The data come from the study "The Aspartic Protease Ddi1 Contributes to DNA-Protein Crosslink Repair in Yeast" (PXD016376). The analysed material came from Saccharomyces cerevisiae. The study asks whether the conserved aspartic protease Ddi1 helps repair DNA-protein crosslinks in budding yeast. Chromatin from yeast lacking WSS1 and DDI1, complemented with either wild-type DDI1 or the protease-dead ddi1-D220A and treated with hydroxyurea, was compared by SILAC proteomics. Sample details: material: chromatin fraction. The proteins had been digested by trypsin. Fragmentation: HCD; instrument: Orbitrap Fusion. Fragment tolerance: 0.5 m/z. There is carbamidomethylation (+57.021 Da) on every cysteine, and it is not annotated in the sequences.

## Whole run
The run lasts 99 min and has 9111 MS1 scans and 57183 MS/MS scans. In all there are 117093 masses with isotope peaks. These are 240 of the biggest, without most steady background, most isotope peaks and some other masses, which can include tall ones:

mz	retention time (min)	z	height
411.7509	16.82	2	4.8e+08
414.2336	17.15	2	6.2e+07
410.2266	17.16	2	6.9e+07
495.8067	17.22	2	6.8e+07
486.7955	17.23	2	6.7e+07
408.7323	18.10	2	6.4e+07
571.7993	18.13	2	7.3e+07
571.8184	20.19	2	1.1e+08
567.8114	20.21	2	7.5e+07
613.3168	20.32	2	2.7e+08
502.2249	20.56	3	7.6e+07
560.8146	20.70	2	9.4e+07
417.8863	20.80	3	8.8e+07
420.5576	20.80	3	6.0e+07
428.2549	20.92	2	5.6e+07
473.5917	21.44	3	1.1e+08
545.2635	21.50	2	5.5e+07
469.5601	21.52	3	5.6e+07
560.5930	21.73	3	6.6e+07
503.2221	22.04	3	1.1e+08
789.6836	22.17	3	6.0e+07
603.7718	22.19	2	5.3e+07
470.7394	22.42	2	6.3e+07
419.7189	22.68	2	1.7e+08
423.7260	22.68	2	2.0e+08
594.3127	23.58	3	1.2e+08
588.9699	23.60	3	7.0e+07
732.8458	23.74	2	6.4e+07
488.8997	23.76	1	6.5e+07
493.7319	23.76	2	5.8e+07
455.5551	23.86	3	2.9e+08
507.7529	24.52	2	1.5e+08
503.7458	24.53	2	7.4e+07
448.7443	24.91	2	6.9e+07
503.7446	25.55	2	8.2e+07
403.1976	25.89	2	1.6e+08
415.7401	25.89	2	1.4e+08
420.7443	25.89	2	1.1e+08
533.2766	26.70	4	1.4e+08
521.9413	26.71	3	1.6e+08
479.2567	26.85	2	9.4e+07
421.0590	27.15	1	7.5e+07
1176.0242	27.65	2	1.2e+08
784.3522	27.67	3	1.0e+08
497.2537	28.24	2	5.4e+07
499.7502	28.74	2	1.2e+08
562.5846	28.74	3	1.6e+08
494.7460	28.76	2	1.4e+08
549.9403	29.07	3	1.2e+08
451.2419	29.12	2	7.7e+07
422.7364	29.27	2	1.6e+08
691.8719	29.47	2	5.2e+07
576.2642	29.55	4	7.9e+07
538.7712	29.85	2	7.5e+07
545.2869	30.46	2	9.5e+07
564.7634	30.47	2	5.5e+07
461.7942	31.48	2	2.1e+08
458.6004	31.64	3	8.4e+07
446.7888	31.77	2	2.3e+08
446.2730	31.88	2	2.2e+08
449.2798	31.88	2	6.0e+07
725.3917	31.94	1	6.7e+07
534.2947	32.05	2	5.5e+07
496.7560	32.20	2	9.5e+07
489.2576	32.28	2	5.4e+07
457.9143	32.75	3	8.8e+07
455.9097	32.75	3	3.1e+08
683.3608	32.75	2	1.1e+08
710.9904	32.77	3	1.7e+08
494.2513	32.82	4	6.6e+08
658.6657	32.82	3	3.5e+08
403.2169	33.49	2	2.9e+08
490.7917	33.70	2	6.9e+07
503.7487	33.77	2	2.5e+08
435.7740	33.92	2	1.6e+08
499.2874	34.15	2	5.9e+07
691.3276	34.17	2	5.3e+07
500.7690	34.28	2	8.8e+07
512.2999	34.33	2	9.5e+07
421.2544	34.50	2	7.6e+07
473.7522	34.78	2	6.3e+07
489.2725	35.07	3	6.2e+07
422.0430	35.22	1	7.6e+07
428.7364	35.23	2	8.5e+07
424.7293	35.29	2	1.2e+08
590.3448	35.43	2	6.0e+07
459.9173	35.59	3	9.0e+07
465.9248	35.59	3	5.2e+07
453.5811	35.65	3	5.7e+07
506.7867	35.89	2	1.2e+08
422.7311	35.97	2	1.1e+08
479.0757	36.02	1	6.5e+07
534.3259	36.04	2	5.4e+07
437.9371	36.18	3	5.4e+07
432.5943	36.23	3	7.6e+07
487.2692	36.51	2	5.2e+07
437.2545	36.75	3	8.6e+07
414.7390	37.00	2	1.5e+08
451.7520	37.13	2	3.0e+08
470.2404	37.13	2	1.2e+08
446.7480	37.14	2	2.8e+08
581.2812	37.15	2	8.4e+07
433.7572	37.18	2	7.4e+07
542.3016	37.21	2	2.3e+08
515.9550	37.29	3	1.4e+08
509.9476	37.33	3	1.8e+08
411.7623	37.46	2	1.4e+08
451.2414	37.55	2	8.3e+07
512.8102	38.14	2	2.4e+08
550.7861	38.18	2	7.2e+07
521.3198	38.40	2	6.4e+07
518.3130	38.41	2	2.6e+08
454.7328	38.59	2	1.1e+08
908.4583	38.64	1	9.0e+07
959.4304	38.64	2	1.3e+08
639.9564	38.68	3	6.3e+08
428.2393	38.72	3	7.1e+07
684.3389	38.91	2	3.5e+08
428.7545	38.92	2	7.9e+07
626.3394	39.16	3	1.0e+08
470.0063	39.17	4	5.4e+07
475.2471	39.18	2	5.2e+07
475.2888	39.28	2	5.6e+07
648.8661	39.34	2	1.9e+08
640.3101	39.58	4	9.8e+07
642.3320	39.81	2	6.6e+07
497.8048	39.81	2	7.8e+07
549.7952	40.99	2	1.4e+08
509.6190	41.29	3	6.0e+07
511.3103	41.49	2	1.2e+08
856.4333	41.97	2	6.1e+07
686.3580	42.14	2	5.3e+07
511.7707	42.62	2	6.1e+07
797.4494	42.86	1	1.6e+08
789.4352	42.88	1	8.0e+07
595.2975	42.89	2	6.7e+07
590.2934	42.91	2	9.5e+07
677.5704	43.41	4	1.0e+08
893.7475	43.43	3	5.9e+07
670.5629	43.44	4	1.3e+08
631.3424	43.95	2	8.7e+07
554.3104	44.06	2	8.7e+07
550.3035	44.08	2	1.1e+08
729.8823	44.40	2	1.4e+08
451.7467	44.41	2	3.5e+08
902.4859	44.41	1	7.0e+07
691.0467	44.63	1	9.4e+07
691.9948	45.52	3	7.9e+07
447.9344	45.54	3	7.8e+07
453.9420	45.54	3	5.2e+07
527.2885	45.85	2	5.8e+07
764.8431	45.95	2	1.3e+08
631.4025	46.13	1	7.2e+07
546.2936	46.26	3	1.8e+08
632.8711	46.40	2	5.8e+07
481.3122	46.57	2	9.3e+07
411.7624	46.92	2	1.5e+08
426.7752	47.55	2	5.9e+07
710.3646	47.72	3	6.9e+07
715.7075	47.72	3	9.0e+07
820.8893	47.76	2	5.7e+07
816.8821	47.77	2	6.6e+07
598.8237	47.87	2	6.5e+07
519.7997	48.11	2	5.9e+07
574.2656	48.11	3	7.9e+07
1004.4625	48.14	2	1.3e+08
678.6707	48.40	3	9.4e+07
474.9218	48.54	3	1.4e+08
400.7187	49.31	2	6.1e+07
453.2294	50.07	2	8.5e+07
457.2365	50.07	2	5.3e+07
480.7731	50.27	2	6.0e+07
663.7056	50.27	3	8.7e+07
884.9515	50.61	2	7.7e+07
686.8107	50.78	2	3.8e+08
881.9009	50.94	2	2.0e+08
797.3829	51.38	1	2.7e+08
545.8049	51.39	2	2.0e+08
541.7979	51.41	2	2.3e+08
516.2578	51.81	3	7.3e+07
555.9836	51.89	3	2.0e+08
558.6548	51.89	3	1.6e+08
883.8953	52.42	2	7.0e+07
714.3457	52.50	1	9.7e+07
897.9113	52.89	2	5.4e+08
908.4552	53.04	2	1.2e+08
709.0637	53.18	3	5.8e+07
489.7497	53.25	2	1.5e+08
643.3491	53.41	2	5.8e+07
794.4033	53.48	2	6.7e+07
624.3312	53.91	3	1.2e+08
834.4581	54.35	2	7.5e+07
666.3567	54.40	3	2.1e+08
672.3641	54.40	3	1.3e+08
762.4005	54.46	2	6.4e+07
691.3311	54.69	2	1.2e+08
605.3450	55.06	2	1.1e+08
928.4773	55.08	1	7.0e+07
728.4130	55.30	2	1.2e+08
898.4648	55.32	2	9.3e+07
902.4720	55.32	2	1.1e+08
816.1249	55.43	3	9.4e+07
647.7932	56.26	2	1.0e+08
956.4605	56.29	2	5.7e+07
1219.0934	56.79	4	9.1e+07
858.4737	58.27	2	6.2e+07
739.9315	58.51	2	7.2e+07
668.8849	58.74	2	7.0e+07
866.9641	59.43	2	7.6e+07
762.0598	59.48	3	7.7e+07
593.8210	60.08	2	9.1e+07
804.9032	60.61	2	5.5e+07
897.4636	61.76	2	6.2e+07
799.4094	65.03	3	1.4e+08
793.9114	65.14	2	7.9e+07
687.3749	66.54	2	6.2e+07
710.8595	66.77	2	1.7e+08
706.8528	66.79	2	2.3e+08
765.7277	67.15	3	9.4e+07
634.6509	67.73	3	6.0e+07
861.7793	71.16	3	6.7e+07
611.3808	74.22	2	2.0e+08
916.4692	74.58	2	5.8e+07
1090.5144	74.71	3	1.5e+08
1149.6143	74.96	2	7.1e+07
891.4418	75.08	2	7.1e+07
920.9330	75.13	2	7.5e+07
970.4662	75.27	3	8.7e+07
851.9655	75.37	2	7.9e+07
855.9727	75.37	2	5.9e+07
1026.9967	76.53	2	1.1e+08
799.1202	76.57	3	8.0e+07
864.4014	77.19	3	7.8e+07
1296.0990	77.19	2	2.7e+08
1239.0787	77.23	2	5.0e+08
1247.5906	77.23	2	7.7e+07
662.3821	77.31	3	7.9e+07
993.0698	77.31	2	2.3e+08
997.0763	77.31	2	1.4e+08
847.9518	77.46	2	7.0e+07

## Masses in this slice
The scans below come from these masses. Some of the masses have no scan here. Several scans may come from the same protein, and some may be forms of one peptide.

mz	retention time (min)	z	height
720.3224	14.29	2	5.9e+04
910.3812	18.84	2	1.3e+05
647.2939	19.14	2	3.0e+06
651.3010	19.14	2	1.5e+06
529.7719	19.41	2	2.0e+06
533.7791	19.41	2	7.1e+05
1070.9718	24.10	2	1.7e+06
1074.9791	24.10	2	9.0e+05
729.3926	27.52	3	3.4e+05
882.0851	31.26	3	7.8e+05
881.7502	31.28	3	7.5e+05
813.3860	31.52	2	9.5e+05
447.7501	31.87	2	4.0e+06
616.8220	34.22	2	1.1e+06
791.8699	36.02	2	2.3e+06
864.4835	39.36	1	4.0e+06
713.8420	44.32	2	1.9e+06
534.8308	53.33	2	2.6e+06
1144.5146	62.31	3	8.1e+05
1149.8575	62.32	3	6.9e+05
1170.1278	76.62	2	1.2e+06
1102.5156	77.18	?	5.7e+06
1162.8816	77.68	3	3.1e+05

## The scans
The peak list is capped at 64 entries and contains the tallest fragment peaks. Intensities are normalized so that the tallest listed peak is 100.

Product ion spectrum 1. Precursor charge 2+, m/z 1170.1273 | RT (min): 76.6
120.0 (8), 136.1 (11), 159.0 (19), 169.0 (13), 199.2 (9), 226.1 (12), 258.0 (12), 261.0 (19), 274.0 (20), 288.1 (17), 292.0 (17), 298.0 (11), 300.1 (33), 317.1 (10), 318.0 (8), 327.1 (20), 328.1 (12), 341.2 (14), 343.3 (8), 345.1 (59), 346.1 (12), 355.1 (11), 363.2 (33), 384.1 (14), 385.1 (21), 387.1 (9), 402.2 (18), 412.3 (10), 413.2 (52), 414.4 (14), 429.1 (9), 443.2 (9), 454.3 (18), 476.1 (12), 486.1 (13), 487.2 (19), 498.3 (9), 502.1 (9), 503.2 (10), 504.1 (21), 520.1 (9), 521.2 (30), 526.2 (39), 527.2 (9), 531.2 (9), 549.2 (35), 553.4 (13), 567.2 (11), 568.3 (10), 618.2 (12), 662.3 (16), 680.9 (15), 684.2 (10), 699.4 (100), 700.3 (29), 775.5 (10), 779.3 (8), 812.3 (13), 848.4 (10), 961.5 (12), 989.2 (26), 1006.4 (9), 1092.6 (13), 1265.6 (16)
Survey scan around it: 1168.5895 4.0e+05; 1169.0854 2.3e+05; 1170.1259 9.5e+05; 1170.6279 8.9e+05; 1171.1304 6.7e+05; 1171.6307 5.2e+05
Peaks accounted for:
| m/z | ion |
|---|---|
| 120.0 | F immonium |
| 159.0 | W immonium |
| 274.0 | b3-H2O |
| 292.0 | b3 |
| 345.1 | b4-H2O |
| 355.1 | y3-H2O |
| 363.2 | b4 |
| 487.2 | y4 |
| 521.2 | a5 |
| 531.2 | b5-H2O |
| 549.2 | b5 |
| 618.2 | a6 |
| 699.4 | y6 |
| 700.3 | y6 iso1 |
| 812.3 | y7 or y14 2+ |
| 848.4 | b8 |
| 961.5 | b9 |
| 989.2 | y17 2+ |
| 1265.6 | y11 |
Rank 1: GFSAWPAMIIPNELIPDNILK [probable]
Protein: ISWI one complex protein 4 (IOC4, Q04213)

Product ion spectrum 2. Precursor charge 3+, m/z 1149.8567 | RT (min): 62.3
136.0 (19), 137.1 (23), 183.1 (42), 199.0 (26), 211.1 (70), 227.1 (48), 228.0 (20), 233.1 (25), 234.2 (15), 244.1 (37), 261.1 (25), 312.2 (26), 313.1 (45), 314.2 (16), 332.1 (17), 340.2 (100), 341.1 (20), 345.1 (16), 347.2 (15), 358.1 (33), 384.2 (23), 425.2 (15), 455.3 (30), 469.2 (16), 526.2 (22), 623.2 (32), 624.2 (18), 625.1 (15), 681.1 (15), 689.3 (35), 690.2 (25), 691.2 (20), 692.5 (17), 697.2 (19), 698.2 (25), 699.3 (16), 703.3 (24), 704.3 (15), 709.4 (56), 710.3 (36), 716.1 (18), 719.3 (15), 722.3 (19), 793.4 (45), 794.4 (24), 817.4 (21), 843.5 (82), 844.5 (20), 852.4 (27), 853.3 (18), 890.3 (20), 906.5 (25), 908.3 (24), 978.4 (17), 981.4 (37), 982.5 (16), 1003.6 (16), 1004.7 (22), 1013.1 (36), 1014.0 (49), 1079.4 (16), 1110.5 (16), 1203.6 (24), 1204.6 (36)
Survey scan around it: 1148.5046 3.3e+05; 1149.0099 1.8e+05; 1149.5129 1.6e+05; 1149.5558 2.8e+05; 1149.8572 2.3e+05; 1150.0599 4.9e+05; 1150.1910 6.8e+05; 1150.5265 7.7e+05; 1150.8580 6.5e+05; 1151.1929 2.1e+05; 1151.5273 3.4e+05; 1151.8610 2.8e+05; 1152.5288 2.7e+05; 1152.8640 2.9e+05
Peaks accounted for:
| m/z | ion |
|---|---|
| 136.0 | Y immonium |
| 137.1 | y1-H2O |
| 244.1 | b2 |
| 313.1 | y3 |
| 345.1 | b3 |
| 384.2 | y4 |
| 455.3 | y5 |
| 526.2 | y6 |
| 689.3 | y7 |
| 709.4 | b6 |
| 817.4 | b15 2+ |
| 843.5 | y15 2+ |
| 852.4 | y8 |
| 853.3 | y8 iso1 |
| 908.3 | y16 2+ |
| 981.4 | y9 |
| 982.5 | y9 iso1 |
| 1013.1 | y18 2+ |
| 1110.5 | y10 |
Rank 1: GWTDK(+8.01)LPTNEDGTPLEPEMMSEEYYAAASAK(+8.01) [secure]
Protein: Eukaryotic initiation factor 4F subunit p150 (TIF4631, P39935)

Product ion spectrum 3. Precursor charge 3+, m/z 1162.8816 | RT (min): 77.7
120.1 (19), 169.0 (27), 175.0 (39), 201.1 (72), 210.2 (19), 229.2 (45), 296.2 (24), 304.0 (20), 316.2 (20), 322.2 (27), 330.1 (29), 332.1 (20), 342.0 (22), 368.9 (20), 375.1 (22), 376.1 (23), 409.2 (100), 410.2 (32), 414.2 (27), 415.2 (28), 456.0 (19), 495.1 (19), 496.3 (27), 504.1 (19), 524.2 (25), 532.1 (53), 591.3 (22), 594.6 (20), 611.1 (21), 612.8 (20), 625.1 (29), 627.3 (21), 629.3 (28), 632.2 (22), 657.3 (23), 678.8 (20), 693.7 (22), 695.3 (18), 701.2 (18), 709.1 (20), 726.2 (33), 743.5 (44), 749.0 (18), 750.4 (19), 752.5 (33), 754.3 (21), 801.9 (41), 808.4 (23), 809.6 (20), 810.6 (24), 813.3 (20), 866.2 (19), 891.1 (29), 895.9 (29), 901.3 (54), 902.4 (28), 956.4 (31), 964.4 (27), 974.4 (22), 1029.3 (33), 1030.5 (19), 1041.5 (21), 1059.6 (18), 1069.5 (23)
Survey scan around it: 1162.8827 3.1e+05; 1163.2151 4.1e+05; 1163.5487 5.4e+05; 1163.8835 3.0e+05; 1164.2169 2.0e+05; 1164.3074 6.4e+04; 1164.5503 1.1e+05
Peaks accounted for:
| m/z | ion |
|---|---|
| 120.1 | F immonium |
| 175.0 | y1 |
| 201.1 | a2 |
| 229.2 | b2 |
| 322.2 | y2 |
| 330.1 | b3 |
| 409.2 | y3 |
| 410.2 | y3 iso1 |
| 524.2 | y4 |
| 532.1 | b5 |
| 611.1 | b6-H2O |
| 625.1 | y5 |
| 629.3 | b6 |
| 752.5 | b14 2+ |
| 754.3 | y6 |
| 801.9 | b15 2+ |
| 866.2 | b16 2+ |
| 901.3 | y7 |
| 902.4 | y7 iso1 |
| 956.4 | b9-H2O |
| 974.4 | b9 |
| 1029.3 | y8 |
Rank 1: DLTDSPSEETLESVVELLNTVGEQFETDSFR [probable]
Protein: Eukaryotic initiation factor 4F subunit p150 (TIF4631, P39935)

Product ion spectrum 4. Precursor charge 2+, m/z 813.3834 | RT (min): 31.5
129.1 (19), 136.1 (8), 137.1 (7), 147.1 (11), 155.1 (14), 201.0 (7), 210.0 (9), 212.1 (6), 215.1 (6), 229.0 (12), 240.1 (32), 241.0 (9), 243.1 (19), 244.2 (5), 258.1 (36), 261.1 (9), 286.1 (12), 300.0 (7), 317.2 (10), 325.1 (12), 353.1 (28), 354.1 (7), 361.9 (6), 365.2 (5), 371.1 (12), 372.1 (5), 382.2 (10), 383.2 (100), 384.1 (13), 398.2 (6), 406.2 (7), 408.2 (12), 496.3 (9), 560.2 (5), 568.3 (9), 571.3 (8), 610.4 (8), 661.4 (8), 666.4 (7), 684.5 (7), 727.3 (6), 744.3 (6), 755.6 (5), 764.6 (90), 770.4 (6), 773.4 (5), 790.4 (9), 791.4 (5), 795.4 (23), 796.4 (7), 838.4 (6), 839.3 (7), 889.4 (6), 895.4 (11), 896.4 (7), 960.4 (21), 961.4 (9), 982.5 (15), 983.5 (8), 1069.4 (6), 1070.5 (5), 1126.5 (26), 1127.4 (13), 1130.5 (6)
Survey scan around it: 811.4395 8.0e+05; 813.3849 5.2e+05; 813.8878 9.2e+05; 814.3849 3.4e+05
Peaks accounted for:
| m/z | ion |
|---|---|
| 155.1 | y1 |
| 240.1 | b2-H2O |
| 258.1 | b2 |
| 286.1 | y2 |
| 353.1 | b3-H2O |
| 365.2 | y3-H2O |
| 371.1 | b3 |
| 383.2 | y3 |
| 384.1 | y3 iso1 |
| 496.3 | y4 |
| 610.4 | y5 |
| 770.4 | b8-H2O |
| 838.4 | y7 |
| 895.4 | y8 |
| 896.4 | y8 iso1 |
| 982.5 | y9 |
| 983.5 | y9 iso1 |
| 1069.4 | y10 |
| 1126.5 | y11 |
| 1127.4 | y11 iso1 |
| 1130.5 | b11 |
Rank 1: EQLEGSSGNNNIPMK(+8.01) [probable]
Protein: Eukaryotic initiation factor 4F subunit p150 (TIF4631, P39935)

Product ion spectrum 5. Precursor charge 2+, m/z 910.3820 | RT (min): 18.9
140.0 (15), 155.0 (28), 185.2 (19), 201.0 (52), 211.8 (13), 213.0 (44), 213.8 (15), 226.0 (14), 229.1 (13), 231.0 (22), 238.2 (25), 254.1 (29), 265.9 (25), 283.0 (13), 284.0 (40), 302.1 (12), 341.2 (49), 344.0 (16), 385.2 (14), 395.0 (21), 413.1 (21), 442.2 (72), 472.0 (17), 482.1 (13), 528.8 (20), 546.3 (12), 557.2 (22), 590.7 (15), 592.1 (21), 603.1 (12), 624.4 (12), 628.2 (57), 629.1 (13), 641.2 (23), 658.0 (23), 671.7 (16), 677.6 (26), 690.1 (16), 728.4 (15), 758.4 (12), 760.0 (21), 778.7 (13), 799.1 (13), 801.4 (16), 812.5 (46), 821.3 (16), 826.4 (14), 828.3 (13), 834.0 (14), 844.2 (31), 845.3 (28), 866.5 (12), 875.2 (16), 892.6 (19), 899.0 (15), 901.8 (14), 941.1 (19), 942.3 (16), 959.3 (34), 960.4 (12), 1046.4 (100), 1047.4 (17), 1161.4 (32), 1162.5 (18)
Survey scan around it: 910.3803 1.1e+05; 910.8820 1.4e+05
Peaks accounted for:
| m/z | ion |
|---|---|
| 155.0 | y1 |
| 213.0 | b2-H2O |
| 231.0 | b2 |
| 254.1 | y2 |
| 284.0 | b3-H2O |
| 302.1 | b3 |
| 341.2 | y3 |
| 413.1 | b4-H2O |
| 442.2 | y4 |
| 557.2 | y5 |
| 628.2 | y6 |
| 629.1 | y6 iso1 |
| 641.2 | b6-H2O |
| 760.0 | y14 2+ |
| 844.2 | y8 or b8-NH3 |
| 959.3 | y9 |
| 960.4 | y9 iso1 |
| 1046.4 | y10 |
| 1047.4 | y10 iso1 |
| 1161.4 | y11 |
| 1162.5 | y11 iso1 |
Rank 1: ETAENNDSDSEADTSVK(+8.01) [secure]
Protein: Mitochondrial escape protein 2 (YME2, P32843)

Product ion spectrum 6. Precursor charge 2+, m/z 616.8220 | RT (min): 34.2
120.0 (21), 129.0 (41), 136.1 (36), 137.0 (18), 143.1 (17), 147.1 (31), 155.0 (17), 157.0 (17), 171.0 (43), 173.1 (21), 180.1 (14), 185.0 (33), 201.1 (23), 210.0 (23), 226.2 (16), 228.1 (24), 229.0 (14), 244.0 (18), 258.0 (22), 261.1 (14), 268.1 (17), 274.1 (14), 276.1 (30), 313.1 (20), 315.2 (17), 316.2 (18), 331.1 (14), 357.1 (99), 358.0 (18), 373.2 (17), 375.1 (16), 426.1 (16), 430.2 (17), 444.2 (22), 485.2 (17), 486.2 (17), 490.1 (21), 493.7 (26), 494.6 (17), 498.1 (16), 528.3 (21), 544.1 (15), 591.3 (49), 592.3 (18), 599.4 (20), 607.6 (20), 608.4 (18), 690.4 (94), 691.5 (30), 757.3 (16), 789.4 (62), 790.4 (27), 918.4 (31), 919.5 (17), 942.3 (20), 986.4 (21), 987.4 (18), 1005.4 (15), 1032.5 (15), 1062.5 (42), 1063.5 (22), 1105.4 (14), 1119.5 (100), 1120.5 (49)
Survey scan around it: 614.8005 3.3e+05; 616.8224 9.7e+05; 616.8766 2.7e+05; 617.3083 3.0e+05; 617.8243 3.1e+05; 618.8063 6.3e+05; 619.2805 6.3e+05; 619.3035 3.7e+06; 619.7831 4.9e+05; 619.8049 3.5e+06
Peaks accounted for:
| m/z | ion |
|---|---|
| 129.0 | y1-H2O |
| 143.1 | a2 |
| 147.1 | y1 |
| 171.0 | b2 |
| 210.0 | b3-H2O |
| 228.1 | b3 |
| 276.1 | y2 |
| 315.2 | b4 |
| 357.1 | y3-H2O |
| 358.0 | y3-H2O iso1 |
| 375.1 | y3 |
| 426.1 | b5-H2O |
| 444.2 | b5 |
| 490.1 | y4 |
| 591.3 | y5 |
| 592.3 | y5 iso1 |
| 690.4 | y6 |
| 691.5 | y6 iso1 |
| 789.4 | y7 |
| 790.4 | y7 iso1 |
| 918.4 | y8 |
| 919.5 | y8 iso1 |
| 1005.4 | y9 |
| 1062.5 | y10 |
| 1063.5 | y10 iso1 |
| 1119.5 | y11 |
| 1120.5 | y11 iso1 |
Rank 1: IGGSEVVTDVEK [secure]
Protein: Histone acetyltransferase GCN5 (GCN5, Q03330)

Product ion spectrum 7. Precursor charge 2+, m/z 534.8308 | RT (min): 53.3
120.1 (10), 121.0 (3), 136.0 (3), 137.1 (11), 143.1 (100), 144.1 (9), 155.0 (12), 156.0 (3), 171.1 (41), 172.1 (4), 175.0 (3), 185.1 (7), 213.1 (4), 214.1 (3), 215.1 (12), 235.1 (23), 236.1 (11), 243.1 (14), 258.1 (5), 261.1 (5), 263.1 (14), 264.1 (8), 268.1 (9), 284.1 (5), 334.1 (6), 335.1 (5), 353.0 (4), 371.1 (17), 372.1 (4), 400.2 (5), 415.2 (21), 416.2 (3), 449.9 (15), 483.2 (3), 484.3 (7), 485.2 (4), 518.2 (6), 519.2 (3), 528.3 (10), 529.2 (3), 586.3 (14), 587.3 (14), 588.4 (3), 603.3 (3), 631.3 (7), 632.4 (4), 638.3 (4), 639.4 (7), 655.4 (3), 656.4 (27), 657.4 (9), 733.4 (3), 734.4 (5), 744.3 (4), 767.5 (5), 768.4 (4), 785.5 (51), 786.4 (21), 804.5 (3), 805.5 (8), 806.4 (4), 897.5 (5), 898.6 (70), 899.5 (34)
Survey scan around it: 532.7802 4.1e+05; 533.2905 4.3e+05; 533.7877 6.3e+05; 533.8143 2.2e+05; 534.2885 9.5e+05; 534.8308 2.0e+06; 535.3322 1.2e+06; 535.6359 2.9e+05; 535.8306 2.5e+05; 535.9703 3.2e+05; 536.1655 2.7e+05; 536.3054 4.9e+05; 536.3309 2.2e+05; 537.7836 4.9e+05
Peaks accounted for:
| m/z | ion |
|---|---|
| 120.1 | F immonium |
| 137.1 | y1-H2O |
| 143.1 | a2 |
| 155.0 | y1 |
| 171.1 | b2 |
| 268.1 | y2 |
| 284.1 | b3 |
| 415.2 | y3 |
| 416.2 | y3 iso1 |
| 449.9 | y7 2+ |
| 528.3 | y4 |
| 529.2 | y4 iso1 |
| 639.4 | y5-NH3 |
| 656.4 | y5 |
| 657.4 | y5 iso1 |
| 767.5 | y6-H2O |
| 785.5 | y6 |
| 786.4 | y6 iso1 |
| 897.5 | b8-NH3 |
| 898.6 | y7 |
| 899.5 | y7 iso1 |
Rank 1: AVIEQIFLK(+8.01) [secure]
Protein: Eukaryotic initiation factor 4F subunit p150 (TIF4631, P39935)

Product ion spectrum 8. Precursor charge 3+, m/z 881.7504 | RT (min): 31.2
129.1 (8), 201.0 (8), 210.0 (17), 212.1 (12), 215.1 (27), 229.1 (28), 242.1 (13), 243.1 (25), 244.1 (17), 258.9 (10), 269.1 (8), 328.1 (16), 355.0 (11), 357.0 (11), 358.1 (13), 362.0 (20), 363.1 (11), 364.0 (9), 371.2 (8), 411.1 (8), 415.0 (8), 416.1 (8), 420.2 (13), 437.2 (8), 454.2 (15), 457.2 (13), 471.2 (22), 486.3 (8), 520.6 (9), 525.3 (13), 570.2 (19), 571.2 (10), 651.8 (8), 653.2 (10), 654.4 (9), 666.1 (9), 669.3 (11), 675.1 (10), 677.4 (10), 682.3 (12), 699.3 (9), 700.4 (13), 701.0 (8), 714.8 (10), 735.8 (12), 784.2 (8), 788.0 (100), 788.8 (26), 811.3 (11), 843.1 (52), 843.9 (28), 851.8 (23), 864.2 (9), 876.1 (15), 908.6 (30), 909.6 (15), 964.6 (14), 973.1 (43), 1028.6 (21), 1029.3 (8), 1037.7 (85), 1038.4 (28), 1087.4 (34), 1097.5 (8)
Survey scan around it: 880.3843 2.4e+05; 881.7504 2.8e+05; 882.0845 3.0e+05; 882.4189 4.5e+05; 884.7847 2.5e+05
Peaks accounted for:
| m/z | ion |
|---|---|
| 129.1 | y1-H2O |
| 215.1 | a2 |
| 243.1 | b2 |
| 357.0 | b3 |
| 420.2 | y4 |
| 454.2 | b4-NH3 |
| 471.2 | b4 |
| 570.2 | b5 |
| 675.1 | y12 2+ |
| 677.4 | y6 |
| 682.3 | b6-NH3 |
| 699.3 | b6 |
| 788.0 | y14 2+ |
| 811.3 | b7-NH3 |
| 843.1 | y15-H2O 2+ |
| 851.8 | y15 2+ |
| 876.1 | parent-H2O 3+ |
| 908.6 | y16 2+ |
| 973.1 | y17 2+ |
| 1029.3 | y18-NH3 2+ |
| 1037.7 | y18 2+ |
| 1087.4 | y19 2+ |
Rank 1: LENNVEEIQPEQAETNKQEGTDK [secure]
Protein: Histone acetyltransferase GCN5 (GCN5, Q03330)

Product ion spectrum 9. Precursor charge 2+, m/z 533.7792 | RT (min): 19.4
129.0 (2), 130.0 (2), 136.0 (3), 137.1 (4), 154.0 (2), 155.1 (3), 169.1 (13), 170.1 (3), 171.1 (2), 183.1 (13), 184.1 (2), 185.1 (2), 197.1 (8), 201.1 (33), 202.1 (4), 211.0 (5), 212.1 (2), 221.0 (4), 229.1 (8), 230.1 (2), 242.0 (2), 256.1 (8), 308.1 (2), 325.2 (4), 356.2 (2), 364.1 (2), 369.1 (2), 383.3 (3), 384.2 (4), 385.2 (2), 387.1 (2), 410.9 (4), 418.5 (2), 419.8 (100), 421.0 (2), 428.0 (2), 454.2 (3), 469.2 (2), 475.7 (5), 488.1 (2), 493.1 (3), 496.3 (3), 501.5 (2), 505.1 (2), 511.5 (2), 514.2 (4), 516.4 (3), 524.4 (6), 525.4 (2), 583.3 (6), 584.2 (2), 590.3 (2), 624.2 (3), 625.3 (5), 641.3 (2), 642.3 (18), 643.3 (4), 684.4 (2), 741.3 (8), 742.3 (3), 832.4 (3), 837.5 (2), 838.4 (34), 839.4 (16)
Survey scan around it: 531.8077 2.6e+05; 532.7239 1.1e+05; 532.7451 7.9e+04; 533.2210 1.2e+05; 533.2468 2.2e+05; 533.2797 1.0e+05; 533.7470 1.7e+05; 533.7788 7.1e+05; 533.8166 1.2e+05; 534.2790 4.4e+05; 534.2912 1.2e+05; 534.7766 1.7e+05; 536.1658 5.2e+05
Peaks accounted for:
| m/z | ion |
|---|---|
| 137.1 | y1-H2O |
| 155.1 | y1 |
| 201.1 | a2 |
| 211.0 | b2-H2O |
| 229.1 | b2 |
| 256.1 | y2 |
| 385.2 | y3 |
| 419.8 | y7 2+ |
| 469.2 | y8 2+ |
| 496.3 | y4-H2O |
| 514.2 | y4 |
| 624.2 | y5-H2O |
| 625.3 | y5-NH3 |
| 642.3 | y5 |
| 643.3 | y5 iso1 |
| 741.3 | y6 |
| 742.3 | y6 iso1 |
| 838.4 | y7 |
| 839.4 | y7 iso1 |
Rank 1: EVPVQEETK(+8.01) [secure]
Protein: Eukaryotic initiation factor 4F subunit p150 (TIF4631, P39935)

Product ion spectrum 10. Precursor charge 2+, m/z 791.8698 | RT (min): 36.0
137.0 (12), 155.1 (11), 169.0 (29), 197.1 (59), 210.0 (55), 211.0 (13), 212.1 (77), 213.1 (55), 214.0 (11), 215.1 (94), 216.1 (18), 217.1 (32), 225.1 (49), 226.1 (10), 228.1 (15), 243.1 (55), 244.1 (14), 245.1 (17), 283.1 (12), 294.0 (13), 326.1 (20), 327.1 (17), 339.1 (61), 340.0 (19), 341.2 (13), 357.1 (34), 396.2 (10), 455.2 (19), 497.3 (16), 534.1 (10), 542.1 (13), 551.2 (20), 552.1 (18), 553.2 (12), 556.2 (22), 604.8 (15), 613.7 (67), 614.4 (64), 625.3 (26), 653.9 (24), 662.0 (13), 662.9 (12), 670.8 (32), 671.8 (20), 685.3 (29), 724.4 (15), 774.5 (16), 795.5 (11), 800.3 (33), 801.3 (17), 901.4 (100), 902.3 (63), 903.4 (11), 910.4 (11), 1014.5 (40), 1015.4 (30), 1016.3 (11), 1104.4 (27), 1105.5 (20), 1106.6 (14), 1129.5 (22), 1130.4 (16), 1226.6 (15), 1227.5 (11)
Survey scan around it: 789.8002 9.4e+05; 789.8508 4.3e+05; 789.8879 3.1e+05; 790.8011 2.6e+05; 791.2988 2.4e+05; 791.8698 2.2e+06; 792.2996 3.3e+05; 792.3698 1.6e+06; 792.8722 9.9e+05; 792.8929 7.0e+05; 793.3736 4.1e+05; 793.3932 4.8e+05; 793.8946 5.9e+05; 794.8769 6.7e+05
Peaks accounted for:
| m/z | ion |
|---|---|
| 137.0 | y1-H2O |
| 155.1 | y1 |
| 212.1 | y2 |
| 215.1 | a2 |
| 225.1 | b2-H2O |
| 243.1 | b2 |
| 339.1 | b3-H2O |
| 341.2 | y3 |
| 357.1 | b3 |
| 455.2 | y4 |
| 551.2 | b5-H2O |
| 556.2 | y5 |
| 613.7 | y11 2+ |
| 670.8 | y12 2+ |
| 685.3 | y6 |
| 800.3 | y7 |
| 801.3 | y7 iso1 |
| 901.4 | y8 |
| 902.3 | y8 iso1 |
| 1014.5 | y9 |
| 1015.4 | y9 iso1 |
| 1129.5 | y10 |
| 1130.4 | y10 iso1 |
| 1226.6 | y11 |
| 1227.5 | y11 iso1 |
Rank 1: ELNPDITDETNEGK(+8.01) [secure]
Protein: Eukaryotic initiation factor 4F subunit p150 (TIF4631, P39935)

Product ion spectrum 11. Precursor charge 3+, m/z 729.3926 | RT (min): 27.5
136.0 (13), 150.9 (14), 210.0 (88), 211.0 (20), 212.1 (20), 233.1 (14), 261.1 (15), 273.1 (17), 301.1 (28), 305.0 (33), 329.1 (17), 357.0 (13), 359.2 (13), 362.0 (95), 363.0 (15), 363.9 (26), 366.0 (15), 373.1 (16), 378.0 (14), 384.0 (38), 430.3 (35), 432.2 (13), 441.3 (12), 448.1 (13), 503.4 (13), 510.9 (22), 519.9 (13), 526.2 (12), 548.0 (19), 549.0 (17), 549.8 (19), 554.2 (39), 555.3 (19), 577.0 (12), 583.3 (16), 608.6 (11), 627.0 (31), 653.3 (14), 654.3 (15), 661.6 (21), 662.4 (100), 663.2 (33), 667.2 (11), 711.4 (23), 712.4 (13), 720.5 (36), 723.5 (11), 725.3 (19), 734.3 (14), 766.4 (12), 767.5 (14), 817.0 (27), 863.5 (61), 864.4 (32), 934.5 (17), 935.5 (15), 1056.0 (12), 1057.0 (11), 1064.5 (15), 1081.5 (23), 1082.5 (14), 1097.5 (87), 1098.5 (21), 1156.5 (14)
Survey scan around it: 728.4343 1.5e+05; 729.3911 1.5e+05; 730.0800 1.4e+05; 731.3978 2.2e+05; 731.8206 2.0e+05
Peaks accounted for:
| m/z | ion |
|---|---|
| 384.0 | y7 2+ |
| 432.2 | y8 2+ |
| 526.2 | b4 |
| 554.2 | y5 |
| 555.3 | y5 iso1 |
| 627.0 | b10 2+ |
| 653.3 | y6 |
| 662.4 | b5 or b11 2+ |
| 723.5 | parent-H2O 3+ |
| 766.4 | y7 |
| 767.5 | b13 2+ |
| 817.0 | b14 2+ |
| 863.5 | y8 |
| 864.4 | y8 iso1 |
| 934.5 | y9 |
Rank 1: R(+10.01)EDDK(+8.01)PK(+8.01)EEVAPLVPSANR(+10.01) [secure]
Protein: Eukaryotic initiation factor 4F subunit p150 (TIF4631, P39935)

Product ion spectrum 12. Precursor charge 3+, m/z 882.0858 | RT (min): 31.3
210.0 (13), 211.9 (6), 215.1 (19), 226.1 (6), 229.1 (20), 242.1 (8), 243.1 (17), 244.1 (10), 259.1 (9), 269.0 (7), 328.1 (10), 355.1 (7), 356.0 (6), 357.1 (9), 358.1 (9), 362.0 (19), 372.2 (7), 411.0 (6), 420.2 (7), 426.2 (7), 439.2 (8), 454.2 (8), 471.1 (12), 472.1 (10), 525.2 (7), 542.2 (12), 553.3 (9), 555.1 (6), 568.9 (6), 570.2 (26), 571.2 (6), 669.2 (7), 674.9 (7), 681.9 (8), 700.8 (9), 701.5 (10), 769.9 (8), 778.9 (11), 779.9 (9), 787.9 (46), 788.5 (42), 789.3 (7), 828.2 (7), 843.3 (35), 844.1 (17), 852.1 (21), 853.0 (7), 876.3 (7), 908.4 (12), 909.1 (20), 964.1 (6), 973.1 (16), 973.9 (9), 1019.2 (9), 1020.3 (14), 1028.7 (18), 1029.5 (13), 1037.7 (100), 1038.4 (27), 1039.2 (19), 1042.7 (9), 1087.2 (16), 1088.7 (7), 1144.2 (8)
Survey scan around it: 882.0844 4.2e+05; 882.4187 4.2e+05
Peaks accounted for:
| m/z | ion |
|---|---|
| 215.1 | a2 |
| 243.1 | b2 |
| 357.1 | b3 |
| 420.2 | y4 |
| 454.2 | b4-NH3 |
| 471.1 | b4 |
| 542.2 | a5 |
| 570.2 | b5 |
| 571.2 | b5 iso1 |
| 674.9 | y12 2+ |
| 787.9 | y14 2+ |
| 828.2 | b7 |
| 852.1 | y15 2+ |
| 908.4 | y16 2+ |
| 973.1 | y17 2+ |
| 1020.3 | y9 |
| 1037.7 | y18 2+ |
| 1039.2 | b18-H2O 2+ |
| 1087.2 | y19 2+ |
| 1144.2 | y20 2+ |
Rank 1: LENNVEEIQPEQAETNKQEGTDK at M+1 [secure]
Protein: Histone acetyltransferase GCN5 (GCN5, Q03330)

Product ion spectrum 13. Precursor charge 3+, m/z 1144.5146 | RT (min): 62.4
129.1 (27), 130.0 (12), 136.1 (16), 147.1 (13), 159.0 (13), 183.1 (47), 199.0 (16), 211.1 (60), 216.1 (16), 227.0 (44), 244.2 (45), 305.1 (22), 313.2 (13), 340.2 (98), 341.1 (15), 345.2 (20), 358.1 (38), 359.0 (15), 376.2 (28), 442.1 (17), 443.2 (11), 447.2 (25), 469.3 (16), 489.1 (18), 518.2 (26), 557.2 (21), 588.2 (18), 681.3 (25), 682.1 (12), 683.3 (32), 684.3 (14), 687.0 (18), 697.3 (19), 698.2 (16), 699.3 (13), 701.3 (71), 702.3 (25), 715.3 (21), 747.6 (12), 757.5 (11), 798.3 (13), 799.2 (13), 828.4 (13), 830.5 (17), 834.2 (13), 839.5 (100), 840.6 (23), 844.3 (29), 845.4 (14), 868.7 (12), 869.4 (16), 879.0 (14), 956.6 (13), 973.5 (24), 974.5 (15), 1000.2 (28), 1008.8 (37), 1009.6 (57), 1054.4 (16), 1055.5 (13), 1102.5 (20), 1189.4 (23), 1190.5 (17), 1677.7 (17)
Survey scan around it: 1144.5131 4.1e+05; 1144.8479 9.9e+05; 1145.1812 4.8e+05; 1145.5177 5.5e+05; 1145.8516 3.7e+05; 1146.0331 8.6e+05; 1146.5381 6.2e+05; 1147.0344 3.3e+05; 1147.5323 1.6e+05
Peaks accounted for:
| m/z | ion |
|---|---|
| 129.1 | y1-H2O |
| 136.1 | Y immonium |
| 147.1 | y1 |
| 159.0 | W immonium |
| 216.1 | a2 |
| 244.2 | b2 |
| 305.1 | y3 |
| 345.2 | b3 |
| 376.2 | y4 |
| 442.1 | b4-H2O |
| 447.2 | y5 |
| 518.2 | y6 |
| 588.2 | b5 |
| 681.3 | y7 |
| 682.1 | y7 iso1 |
| 683.3 | b6-H2O |
| 701.3 | b6 |
| 702.3 | b6 iso1 |
| 798.3 | b7 |
| 830.5 | y15-H2O 2+ |
| 839.5 | y15 2+ |
| 844.3 | y8 |
| 845.4 | y8 iso1 |
| 869.4 | b16-NH3 2+ or b16-H2O 2+ |
| 973.5 | y9 |
| 974.5 | y9 iso1 |
| 1008.8 | y18 2+ |
| 1102.5 | y10 |
| 1189.4 | y11 |
| 1190.5 | y11 iso1 |
| 1677.7 | y15 |
Rank 1: GWTDKLPTNEDGTPLEPEMMSEEYYAAASAK [secure]
Protein: Eukaryotic initiation factor 4F subunit p150 (TIF4631, P39935)

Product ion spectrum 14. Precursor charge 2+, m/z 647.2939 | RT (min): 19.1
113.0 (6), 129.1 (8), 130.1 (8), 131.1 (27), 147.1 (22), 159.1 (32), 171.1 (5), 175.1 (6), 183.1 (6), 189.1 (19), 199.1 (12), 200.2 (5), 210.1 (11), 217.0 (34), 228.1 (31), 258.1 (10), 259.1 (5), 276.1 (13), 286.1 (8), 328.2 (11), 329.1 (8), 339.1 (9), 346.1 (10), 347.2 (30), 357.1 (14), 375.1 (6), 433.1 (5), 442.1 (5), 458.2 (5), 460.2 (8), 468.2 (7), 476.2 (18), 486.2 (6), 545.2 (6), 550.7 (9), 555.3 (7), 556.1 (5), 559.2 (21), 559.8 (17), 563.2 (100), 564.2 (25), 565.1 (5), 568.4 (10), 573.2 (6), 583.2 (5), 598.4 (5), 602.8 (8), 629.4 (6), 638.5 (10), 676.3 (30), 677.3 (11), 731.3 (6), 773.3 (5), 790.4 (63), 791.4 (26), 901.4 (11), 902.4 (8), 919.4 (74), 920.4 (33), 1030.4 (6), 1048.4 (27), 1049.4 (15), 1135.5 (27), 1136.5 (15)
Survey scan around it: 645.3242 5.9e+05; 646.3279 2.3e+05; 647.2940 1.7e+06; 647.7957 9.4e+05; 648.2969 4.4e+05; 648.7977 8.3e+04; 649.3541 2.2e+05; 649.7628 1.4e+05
Peaks accounted for:
| m/z | ion |
|---|---|
| 129.1 | y1-H2O |
| 131.1 | a2 |
| 147.1 | y1 |
| 159.1 | b2 |
| 228.1 | b3-H2O |
| 258.1 | y2-H2O |
| 276.1 | y2 |
| 339.1 | y6 2+ |
| 347.2 | y3 |
| 357.1 | b4-H2O |
| 375.1 | b4 |
| 458.2 | y4-H2O |
| 460.2 | y8 2+ |
| 476.2 | y4 |
| 486.2 | b5-H2O |
| 545.2 | y5-H2O |
| 559.2 | y10-H2O 2+ |
| 563.2 | y5 |
| 564.2 | y5 iso1 |
| 568.4 | y10 2+ |
| 602.8 | y11-H2O 2+ |
| 638.5 | parent-H2O 2+ |
| 676.3 | y6 |
| 677.3 | y6 iso1 |
| 731.3 | b7 |
| 773.3 | y7-NH3 |
| 790.4 | y7 |
| 791.4 | y7 iso1 |
| 901.4 | y8-H2O |
| 919.4 | y8 |
| 920.4 | y8 iso1 |
| 1030.4 | y9-H2O |
| 1048.4 | y9 |
| 1049.4 | y9 iso1 |
| 1135.5 | y10 |
| 1136.5 | y10 iso1 |
Rank 1: ASSEENISEAEK [secure]
Protein: Eukaryotic initiation factor 4F subunit p150 (TIF4631, P39935)

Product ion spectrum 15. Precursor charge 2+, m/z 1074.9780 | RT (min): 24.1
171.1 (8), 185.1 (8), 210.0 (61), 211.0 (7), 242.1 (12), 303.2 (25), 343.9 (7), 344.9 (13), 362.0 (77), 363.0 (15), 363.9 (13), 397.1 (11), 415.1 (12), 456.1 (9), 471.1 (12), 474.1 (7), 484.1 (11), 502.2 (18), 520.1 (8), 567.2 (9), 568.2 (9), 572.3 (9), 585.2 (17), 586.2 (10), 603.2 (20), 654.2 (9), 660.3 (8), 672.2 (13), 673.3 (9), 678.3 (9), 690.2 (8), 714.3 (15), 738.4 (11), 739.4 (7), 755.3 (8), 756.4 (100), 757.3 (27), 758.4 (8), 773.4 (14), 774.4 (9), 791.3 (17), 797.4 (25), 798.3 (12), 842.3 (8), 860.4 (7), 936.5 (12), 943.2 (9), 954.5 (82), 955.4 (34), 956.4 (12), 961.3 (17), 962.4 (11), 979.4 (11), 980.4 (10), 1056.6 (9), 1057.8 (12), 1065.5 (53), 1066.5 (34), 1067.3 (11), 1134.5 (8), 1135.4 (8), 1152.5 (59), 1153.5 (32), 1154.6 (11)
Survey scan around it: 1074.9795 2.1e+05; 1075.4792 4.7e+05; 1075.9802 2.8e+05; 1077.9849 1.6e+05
Peaks accounted for:
| m/z | ion |
|---|---|
| 242.1 | y2 |
| 415.1 | b4-H2O |
| 471.1 | y4 |
| 502.2 | b5-H2O |
| 520.1 | b5 |
| 572.3 | y5 |
| 603.2 | b6-H2O |
| 690.2 | b7-H2O |
| 738.4 | y7-H2O |
| 756.4 | y7 |
| 757.3 | y7 iso1 |
| 791.3 | b8-H2O |
| 936.5 | y9-H2O |
| 954.5 | y9 |
| 955.4 | y9 iso1 |
| 979.4 | b10-H2O |
| 1065.5 | parent-H2O 2+ |
| 1134.5 | y11-H2O |
| 1152.5 | y11 |
| 1153.5 | y11 iso1 |
Rank 1: ETSDSTSTSTPTPTPSTNDSK(+8.01) [probable]
Protein: Eukaryotic initiation factor 4F subunit p150 (TIF4631, P39935)

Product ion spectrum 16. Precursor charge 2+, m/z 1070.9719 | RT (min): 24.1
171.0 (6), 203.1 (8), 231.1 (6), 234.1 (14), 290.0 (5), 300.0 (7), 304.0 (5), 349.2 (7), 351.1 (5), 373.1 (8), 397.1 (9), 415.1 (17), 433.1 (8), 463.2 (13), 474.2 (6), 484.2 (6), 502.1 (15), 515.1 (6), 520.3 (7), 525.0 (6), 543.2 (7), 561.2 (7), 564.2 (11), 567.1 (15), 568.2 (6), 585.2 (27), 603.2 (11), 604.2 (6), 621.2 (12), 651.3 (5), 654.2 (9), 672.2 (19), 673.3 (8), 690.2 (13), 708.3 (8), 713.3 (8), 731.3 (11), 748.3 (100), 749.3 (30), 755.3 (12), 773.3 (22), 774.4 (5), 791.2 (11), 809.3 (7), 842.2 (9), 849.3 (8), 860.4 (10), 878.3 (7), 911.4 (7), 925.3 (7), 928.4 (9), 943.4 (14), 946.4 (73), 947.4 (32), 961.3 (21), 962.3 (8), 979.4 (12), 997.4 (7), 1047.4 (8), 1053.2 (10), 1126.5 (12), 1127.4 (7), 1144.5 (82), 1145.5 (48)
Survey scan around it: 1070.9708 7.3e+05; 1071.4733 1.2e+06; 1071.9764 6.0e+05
Relative to scan 15, the neutral mass is about 8.01 Da lighter. Shifted by that mass: that scan's y2 to 234.1, y4 to 463.2, y5 to 564.2, y7 to 748.3, y9 to 946.4.
Peaks accounted for:
| m/z | ion |
|---|---|
| 203.1 | a2 |
| 231.1 | b2 |
| 234.1 | y2 |
| 290.0 | a3 |
| 300.0 | b3-H2O |
| 349.2 | y3 |
| 415.1 | b4-H2O |
| 433.1 | b4 |
| 463.2 | y4 |
| 502.1 | b5-H2O |
| 564.2 | y5 |
| 603.2 | b6-H2O |
| 621.2 | b6 |
| 651.3 | y6 |
| 690.2 | b7-H2O |
| 708.3 | b7 |
| 731.3 | y7-NH3 |
| 748.3 | y7 |
| 749.3 | y7 iso1 |
| 791.2 | b8-H2O |
| 809.3 | b8 |
| 849.3 | y8 |
| 878.3 | b9-H2O |
| 928.4 | y9-H2O |
| 946.4 | y9 |
| 947.4 | y9 iso1 |
| 979.4 | b10-H2O |
| 997.4 | b10 |
| 1047.4 | y10 |
| 1126.5 | y11-H2O |
| 1144.5 | y11 |
| 1145.5 | y11 iso1 |
Rank 1: ETSDSTSTSTPTPTPSTNDSK [secure]
Protein: Eukaryotic initiation factor 4F subunit p150 (TIF4631, P39935)

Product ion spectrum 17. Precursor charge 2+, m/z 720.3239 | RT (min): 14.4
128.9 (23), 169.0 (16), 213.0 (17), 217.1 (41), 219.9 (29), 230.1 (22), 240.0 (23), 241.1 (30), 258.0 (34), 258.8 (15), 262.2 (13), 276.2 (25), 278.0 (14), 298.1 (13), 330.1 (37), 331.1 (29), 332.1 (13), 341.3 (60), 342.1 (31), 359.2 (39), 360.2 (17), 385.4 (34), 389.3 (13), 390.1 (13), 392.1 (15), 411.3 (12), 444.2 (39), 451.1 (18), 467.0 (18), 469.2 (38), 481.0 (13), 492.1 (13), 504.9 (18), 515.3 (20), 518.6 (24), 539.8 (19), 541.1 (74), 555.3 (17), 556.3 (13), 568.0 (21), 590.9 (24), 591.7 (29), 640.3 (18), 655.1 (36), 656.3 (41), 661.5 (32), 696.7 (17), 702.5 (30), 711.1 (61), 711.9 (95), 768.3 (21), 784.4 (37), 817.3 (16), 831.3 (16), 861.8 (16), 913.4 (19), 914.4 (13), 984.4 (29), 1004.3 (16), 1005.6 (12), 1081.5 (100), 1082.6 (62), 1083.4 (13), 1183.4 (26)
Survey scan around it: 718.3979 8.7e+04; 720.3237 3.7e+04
Peaks accounted for:
| m/z | ion |
|---|---|
| 230.1 | a2 |
| 240.0 | b2-H2O |
| 241.1 | b2-NH3 |
| 258.0 | b2 |
| 341.3 | y3 |
| 359.2 | b3 |
| 469.2 | y4 |
| 541.1 | y10 2+ |
| 655.1 | y6 |
| 656.3 | b6 |
| 711.1 | parent-H2O 2+ |
| 768.3 | b7-NH3 |
| 784.4 | y7 |
| 913.4 | y8 |
| 914.4 | y8 iso1 |
| 984.4 | y9 |
| 1081.5 | y10 |
| 1082.6 | y10 iso1 |
Rank 1: QETPAEEGEQGEK(+8.01) [secure]
Protein: Eukaryotic initiation factor 4F subunit p150 (TIF4631, P39935)

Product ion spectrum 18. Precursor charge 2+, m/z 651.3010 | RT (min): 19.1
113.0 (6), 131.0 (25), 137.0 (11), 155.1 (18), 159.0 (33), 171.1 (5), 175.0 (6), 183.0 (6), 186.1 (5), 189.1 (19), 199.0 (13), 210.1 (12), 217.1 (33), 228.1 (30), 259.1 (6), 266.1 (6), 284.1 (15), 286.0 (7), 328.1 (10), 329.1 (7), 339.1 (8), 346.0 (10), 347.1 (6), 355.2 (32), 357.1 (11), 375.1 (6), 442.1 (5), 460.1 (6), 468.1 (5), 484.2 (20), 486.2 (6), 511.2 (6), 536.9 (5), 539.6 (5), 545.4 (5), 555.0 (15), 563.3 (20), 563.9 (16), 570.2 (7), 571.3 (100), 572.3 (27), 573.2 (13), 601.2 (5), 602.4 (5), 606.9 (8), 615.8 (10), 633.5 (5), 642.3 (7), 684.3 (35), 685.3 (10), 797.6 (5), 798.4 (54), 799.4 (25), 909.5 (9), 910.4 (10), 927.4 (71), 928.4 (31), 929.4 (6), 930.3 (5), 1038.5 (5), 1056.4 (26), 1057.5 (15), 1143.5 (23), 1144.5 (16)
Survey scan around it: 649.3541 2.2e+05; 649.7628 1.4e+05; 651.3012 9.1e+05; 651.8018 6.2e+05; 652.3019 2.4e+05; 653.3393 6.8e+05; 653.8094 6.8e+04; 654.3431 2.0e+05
Compared with scan 14, this peptide measures about 8.01 Da heavier. Shared peaks include that scan's b2 and b4. Moved by the same mass: that scan's y1 to 155.1, y2 to 284.1, y3 to 355.2, y4 to 484.2, y5 to 571.3.
Peaks accounted for:
| m/z | ion |
|---|---|
| 131.0 | a2 |
| 137.0 | y1-H2O |
| 155.1 | y1 |
| 159.0 | b2 |
| 228.1 | b3-H2O |
| 266.1 | y2-H2O |
| 284.1 | y2 |
| 355.2 | y3 |
| 357.1 | b4-H2O |
| 375.1 | b4 |
| 484.2 | y4 |
| 486.2 | b5-H2O |
| 563.3 | y10-H2O 2+ |
| 571.3 | y5 |
| 572.3 | y5 iso1 |
| 601.2 | b6-NH3 |
| 615.8 | y11 2+ |
| 642.3 | parent-H2O 2+ |
| 684.3 | y6 |
| 685.3 | y6 iso1 |
| 798.4 | y7 |
| 799.4 | y7 iso1 |
| 909.5 | y8-H2O |
| 910.4 | y8-NH3 |
| 927.4 | y8 |
| 928.4 | y8 iso1 |
| 1038.5 | y9-H2O |
| 1056.4 | y9 |
| 1057.5 | y9 iso1 |
| 1143.5 | y10 |
| 1144.5 | y10 iso1 |
Rank 1: ASSEENISEAEK(+8.01) [secure]
Protein: Eukaryotic initiation factor 4F subunit p150 (TIF4631, P39935)

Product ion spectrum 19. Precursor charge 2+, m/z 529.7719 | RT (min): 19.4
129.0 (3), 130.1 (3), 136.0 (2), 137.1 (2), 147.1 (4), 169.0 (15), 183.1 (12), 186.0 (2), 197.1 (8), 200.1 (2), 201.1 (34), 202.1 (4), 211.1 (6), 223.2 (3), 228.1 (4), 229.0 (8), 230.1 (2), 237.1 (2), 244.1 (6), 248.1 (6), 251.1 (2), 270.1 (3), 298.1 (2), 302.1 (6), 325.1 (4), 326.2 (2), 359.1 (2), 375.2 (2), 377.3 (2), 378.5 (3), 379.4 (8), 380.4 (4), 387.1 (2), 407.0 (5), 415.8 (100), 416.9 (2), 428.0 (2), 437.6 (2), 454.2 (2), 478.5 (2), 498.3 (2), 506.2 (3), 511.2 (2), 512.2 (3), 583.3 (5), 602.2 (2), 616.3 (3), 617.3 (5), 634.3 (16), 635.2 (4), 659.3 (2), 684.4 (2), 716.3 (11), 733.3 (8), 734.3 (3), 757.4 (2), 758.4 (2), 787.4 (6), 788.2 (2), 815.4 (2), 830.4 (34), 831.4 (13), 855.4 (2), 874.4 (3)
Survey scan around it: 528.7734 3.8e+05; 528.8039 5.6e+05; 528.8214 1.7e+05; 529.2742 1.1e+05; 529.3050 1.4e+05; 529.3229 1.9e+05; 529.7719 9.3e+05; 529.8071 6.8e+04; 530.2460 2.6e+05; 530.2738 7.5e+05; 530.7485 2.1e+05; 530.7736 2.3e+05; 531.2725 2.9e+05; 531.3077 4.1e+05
Compared with scan 9, this peptide measures about 8.01 Da lighter. Shared peaks include scan 9's b2. Shifted by that mass: scan 9's y1 to 147.1, y2 to 248.1, y4 to 506.2, y5 to 634.3, y6 to 733.3.
Peaks accounted for:
| m/z | ion |
|---|---|
| 129.0 | y1-H2O |
| 147.1 | y1 |
| 201.1 | a2 |
| 211.1 | b2-H2O |
| 229.0 | b2 |
| 248.1 | y2 |
| 298.1 | a3 |
| 359.1 | y3-H2O |
| 415.8 | y7 2+ |
| 506.2 | y4 |
| 616.3 | y5-H2O |
| 617.3 | y5-NH3 |
| 634.3 | y5 |
| 635.2 | y5 iso1 |
| 716.3 | y6-NH3 |
| 733.3 | y6 |
| 734.3 | y6 iso1 |
| 830.4 | y7 |
| 831.4 | y7 iso1 |
Rank 1: EVPVQEETK [secure]
Protein: Eukaryotic initiation factor 4F subunit p150 (TIF4631, P39935)

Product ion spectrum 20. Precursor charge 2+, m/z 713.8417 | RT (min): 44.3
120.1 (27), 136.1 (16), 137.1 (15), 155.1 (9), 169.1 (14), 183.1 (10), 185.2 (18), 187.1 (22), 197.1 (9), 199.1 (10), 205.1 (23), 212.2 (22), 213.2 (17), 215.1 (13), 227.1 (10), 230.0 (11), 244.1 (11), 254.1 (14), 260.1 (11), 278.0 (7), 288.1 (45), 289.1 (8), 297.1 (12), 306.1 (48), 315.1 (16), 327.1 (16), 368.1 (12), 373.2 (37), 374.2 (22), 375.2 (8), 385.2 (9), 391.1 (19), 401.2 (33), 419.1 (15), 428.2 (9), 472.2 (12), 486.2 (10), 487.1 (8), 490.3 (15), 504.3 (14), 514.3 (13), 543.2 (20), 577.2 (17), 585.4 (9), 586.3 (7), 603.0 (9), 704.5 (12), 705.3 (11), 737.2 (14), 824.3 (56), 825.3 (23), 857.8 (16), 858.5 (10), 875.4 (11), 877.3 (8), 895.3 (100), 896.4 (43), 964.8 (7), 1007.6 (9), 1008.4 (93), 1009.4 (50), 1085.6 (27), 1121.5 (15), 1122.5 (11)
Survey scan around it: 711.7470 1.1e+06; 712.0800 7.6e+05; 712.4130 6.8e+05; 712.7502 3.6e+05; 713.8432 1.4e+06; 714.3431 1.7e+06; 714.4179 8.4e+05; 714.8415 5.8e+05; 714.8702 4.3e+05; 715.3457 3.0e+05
Peaks accounted for:
| m/z | ion |
|---|---|
| 136.1 | Y immonium |
| 155.1 | y1 |
| 187.1 | b2-H2O |
| 205.1 | b2 |
| 212.2 | y2 |
| 278.0 | a3 |
| 288.1 | b3-H2O |
| 306.1 | b3 |
| 327.1 | y3 |
| 391.1 | a4 |
| 401.2 | b4-H2O |
| 419.1 | b4 |
| 472.2 | y4-H2O |
| 490.3 | y4 |
| 504.3 | a5 |
| 514.3 | b5-H2O |
| 577.2 | y5 |
| 585.4 | b6-H2O |
| 737.2 | y6 |
| 824.3 | y7 |
| 825.3 | y7 iso1 |
| 877.3 | y8-H2O |
| 895.3 | y8 |
| 896.4 | y8 iso1 |
| 1008.4 | y9 |
| 1009.4 | y9 iso1 |
| 1121.5 | y10 |
| 1122.5 | y10 iso1 |
Rank 1: FGTILASCSYDGK(+8.01) [secure]
Protein: Protein transport protein SEC13 (SEC13, Q04491)

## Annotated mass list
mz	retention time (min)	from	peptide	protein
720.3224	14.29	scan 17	QETPAEEGEQGEK(+8.01)	TIF4631
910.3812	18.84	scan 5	ETAENNDSDSEADTSVK(+8.01)	YME2
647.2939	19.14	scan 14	ASSEENISEAEK	TIF4631
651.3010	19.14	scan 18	ASSEENISEAEK(+8.01)	TIF4631
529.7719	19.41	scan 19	EVPVQEETK	TIF4631
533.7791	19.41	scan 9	EVPVQEETK(+8.01)	TIF4631
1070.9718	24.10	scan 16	ETSDSTSTSTPTPTPSTNDSK	TIF4631
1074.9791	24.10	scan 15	ETSDSTSTSTPTPTPSTNDSK(+8.01)	TIF4631
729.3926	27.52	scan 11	R(+10.01)EDDK(+8.01)PK(+8.01)EEVAPLVPSANR(+10.01)	TIF4631
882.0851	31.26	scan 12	LENNVEEIQPEQAETNKQEGTDK at M+1	GCN5
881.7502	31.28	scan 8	LENNVEEIQPEQAETNKQEGTDK	GCN5
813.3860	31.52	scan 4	EQLEGSSGNNNIPMK(+8.01)	TIF4631
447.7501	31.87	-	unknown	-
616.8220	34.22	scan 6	IGGSEVVTDVEK	GCN5
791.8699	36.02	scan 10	ELNPDITDETNEGK(+8.01)	TIF4631
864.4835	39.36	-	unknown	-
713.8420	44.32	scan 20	FGTILASCSYDGK(+8.01)	SEC13
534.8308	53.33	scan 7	AVIEQIFLK(+8.01)	TIF4631
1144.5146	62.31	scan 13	GWTDKLPTNEDGTPLEPEMMSEEYYAAASAK	TIF4631
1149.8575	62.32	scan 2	GWTDK(+8.01)LPTNEDGTPLEPEMMSEEYYAAASAK(+8.01)	TIF4631
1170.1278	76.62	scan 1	GFSAWPAMIIPNELIPDNILK	IOC4
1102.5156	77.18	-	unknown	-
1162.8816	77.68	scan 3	DLTDSPSEETLESVVELLNTVGEQFETDSFR	TIF4631

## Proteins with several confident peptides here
- Scans 2, 3, 4, 7, 9, 10, 11, 13, 14, 15, 16, 17, 18 and 19: 10 peptides of Eukaryotic initiation factor 4F subunit p150 (TIF4631, P39935). These scans cover residues 172-204, 226-240, 274-286, 324-332, 560-578, 647-655, 676-689, 710-740 and 774-804 of its 952 residues.
- Scans 6, 8 and 12: 2 peptides of Histone acetyltransferase GCN5 (GCN5, Q03330). These scans cover residues 26-48 and 61-72 of its 439 residues.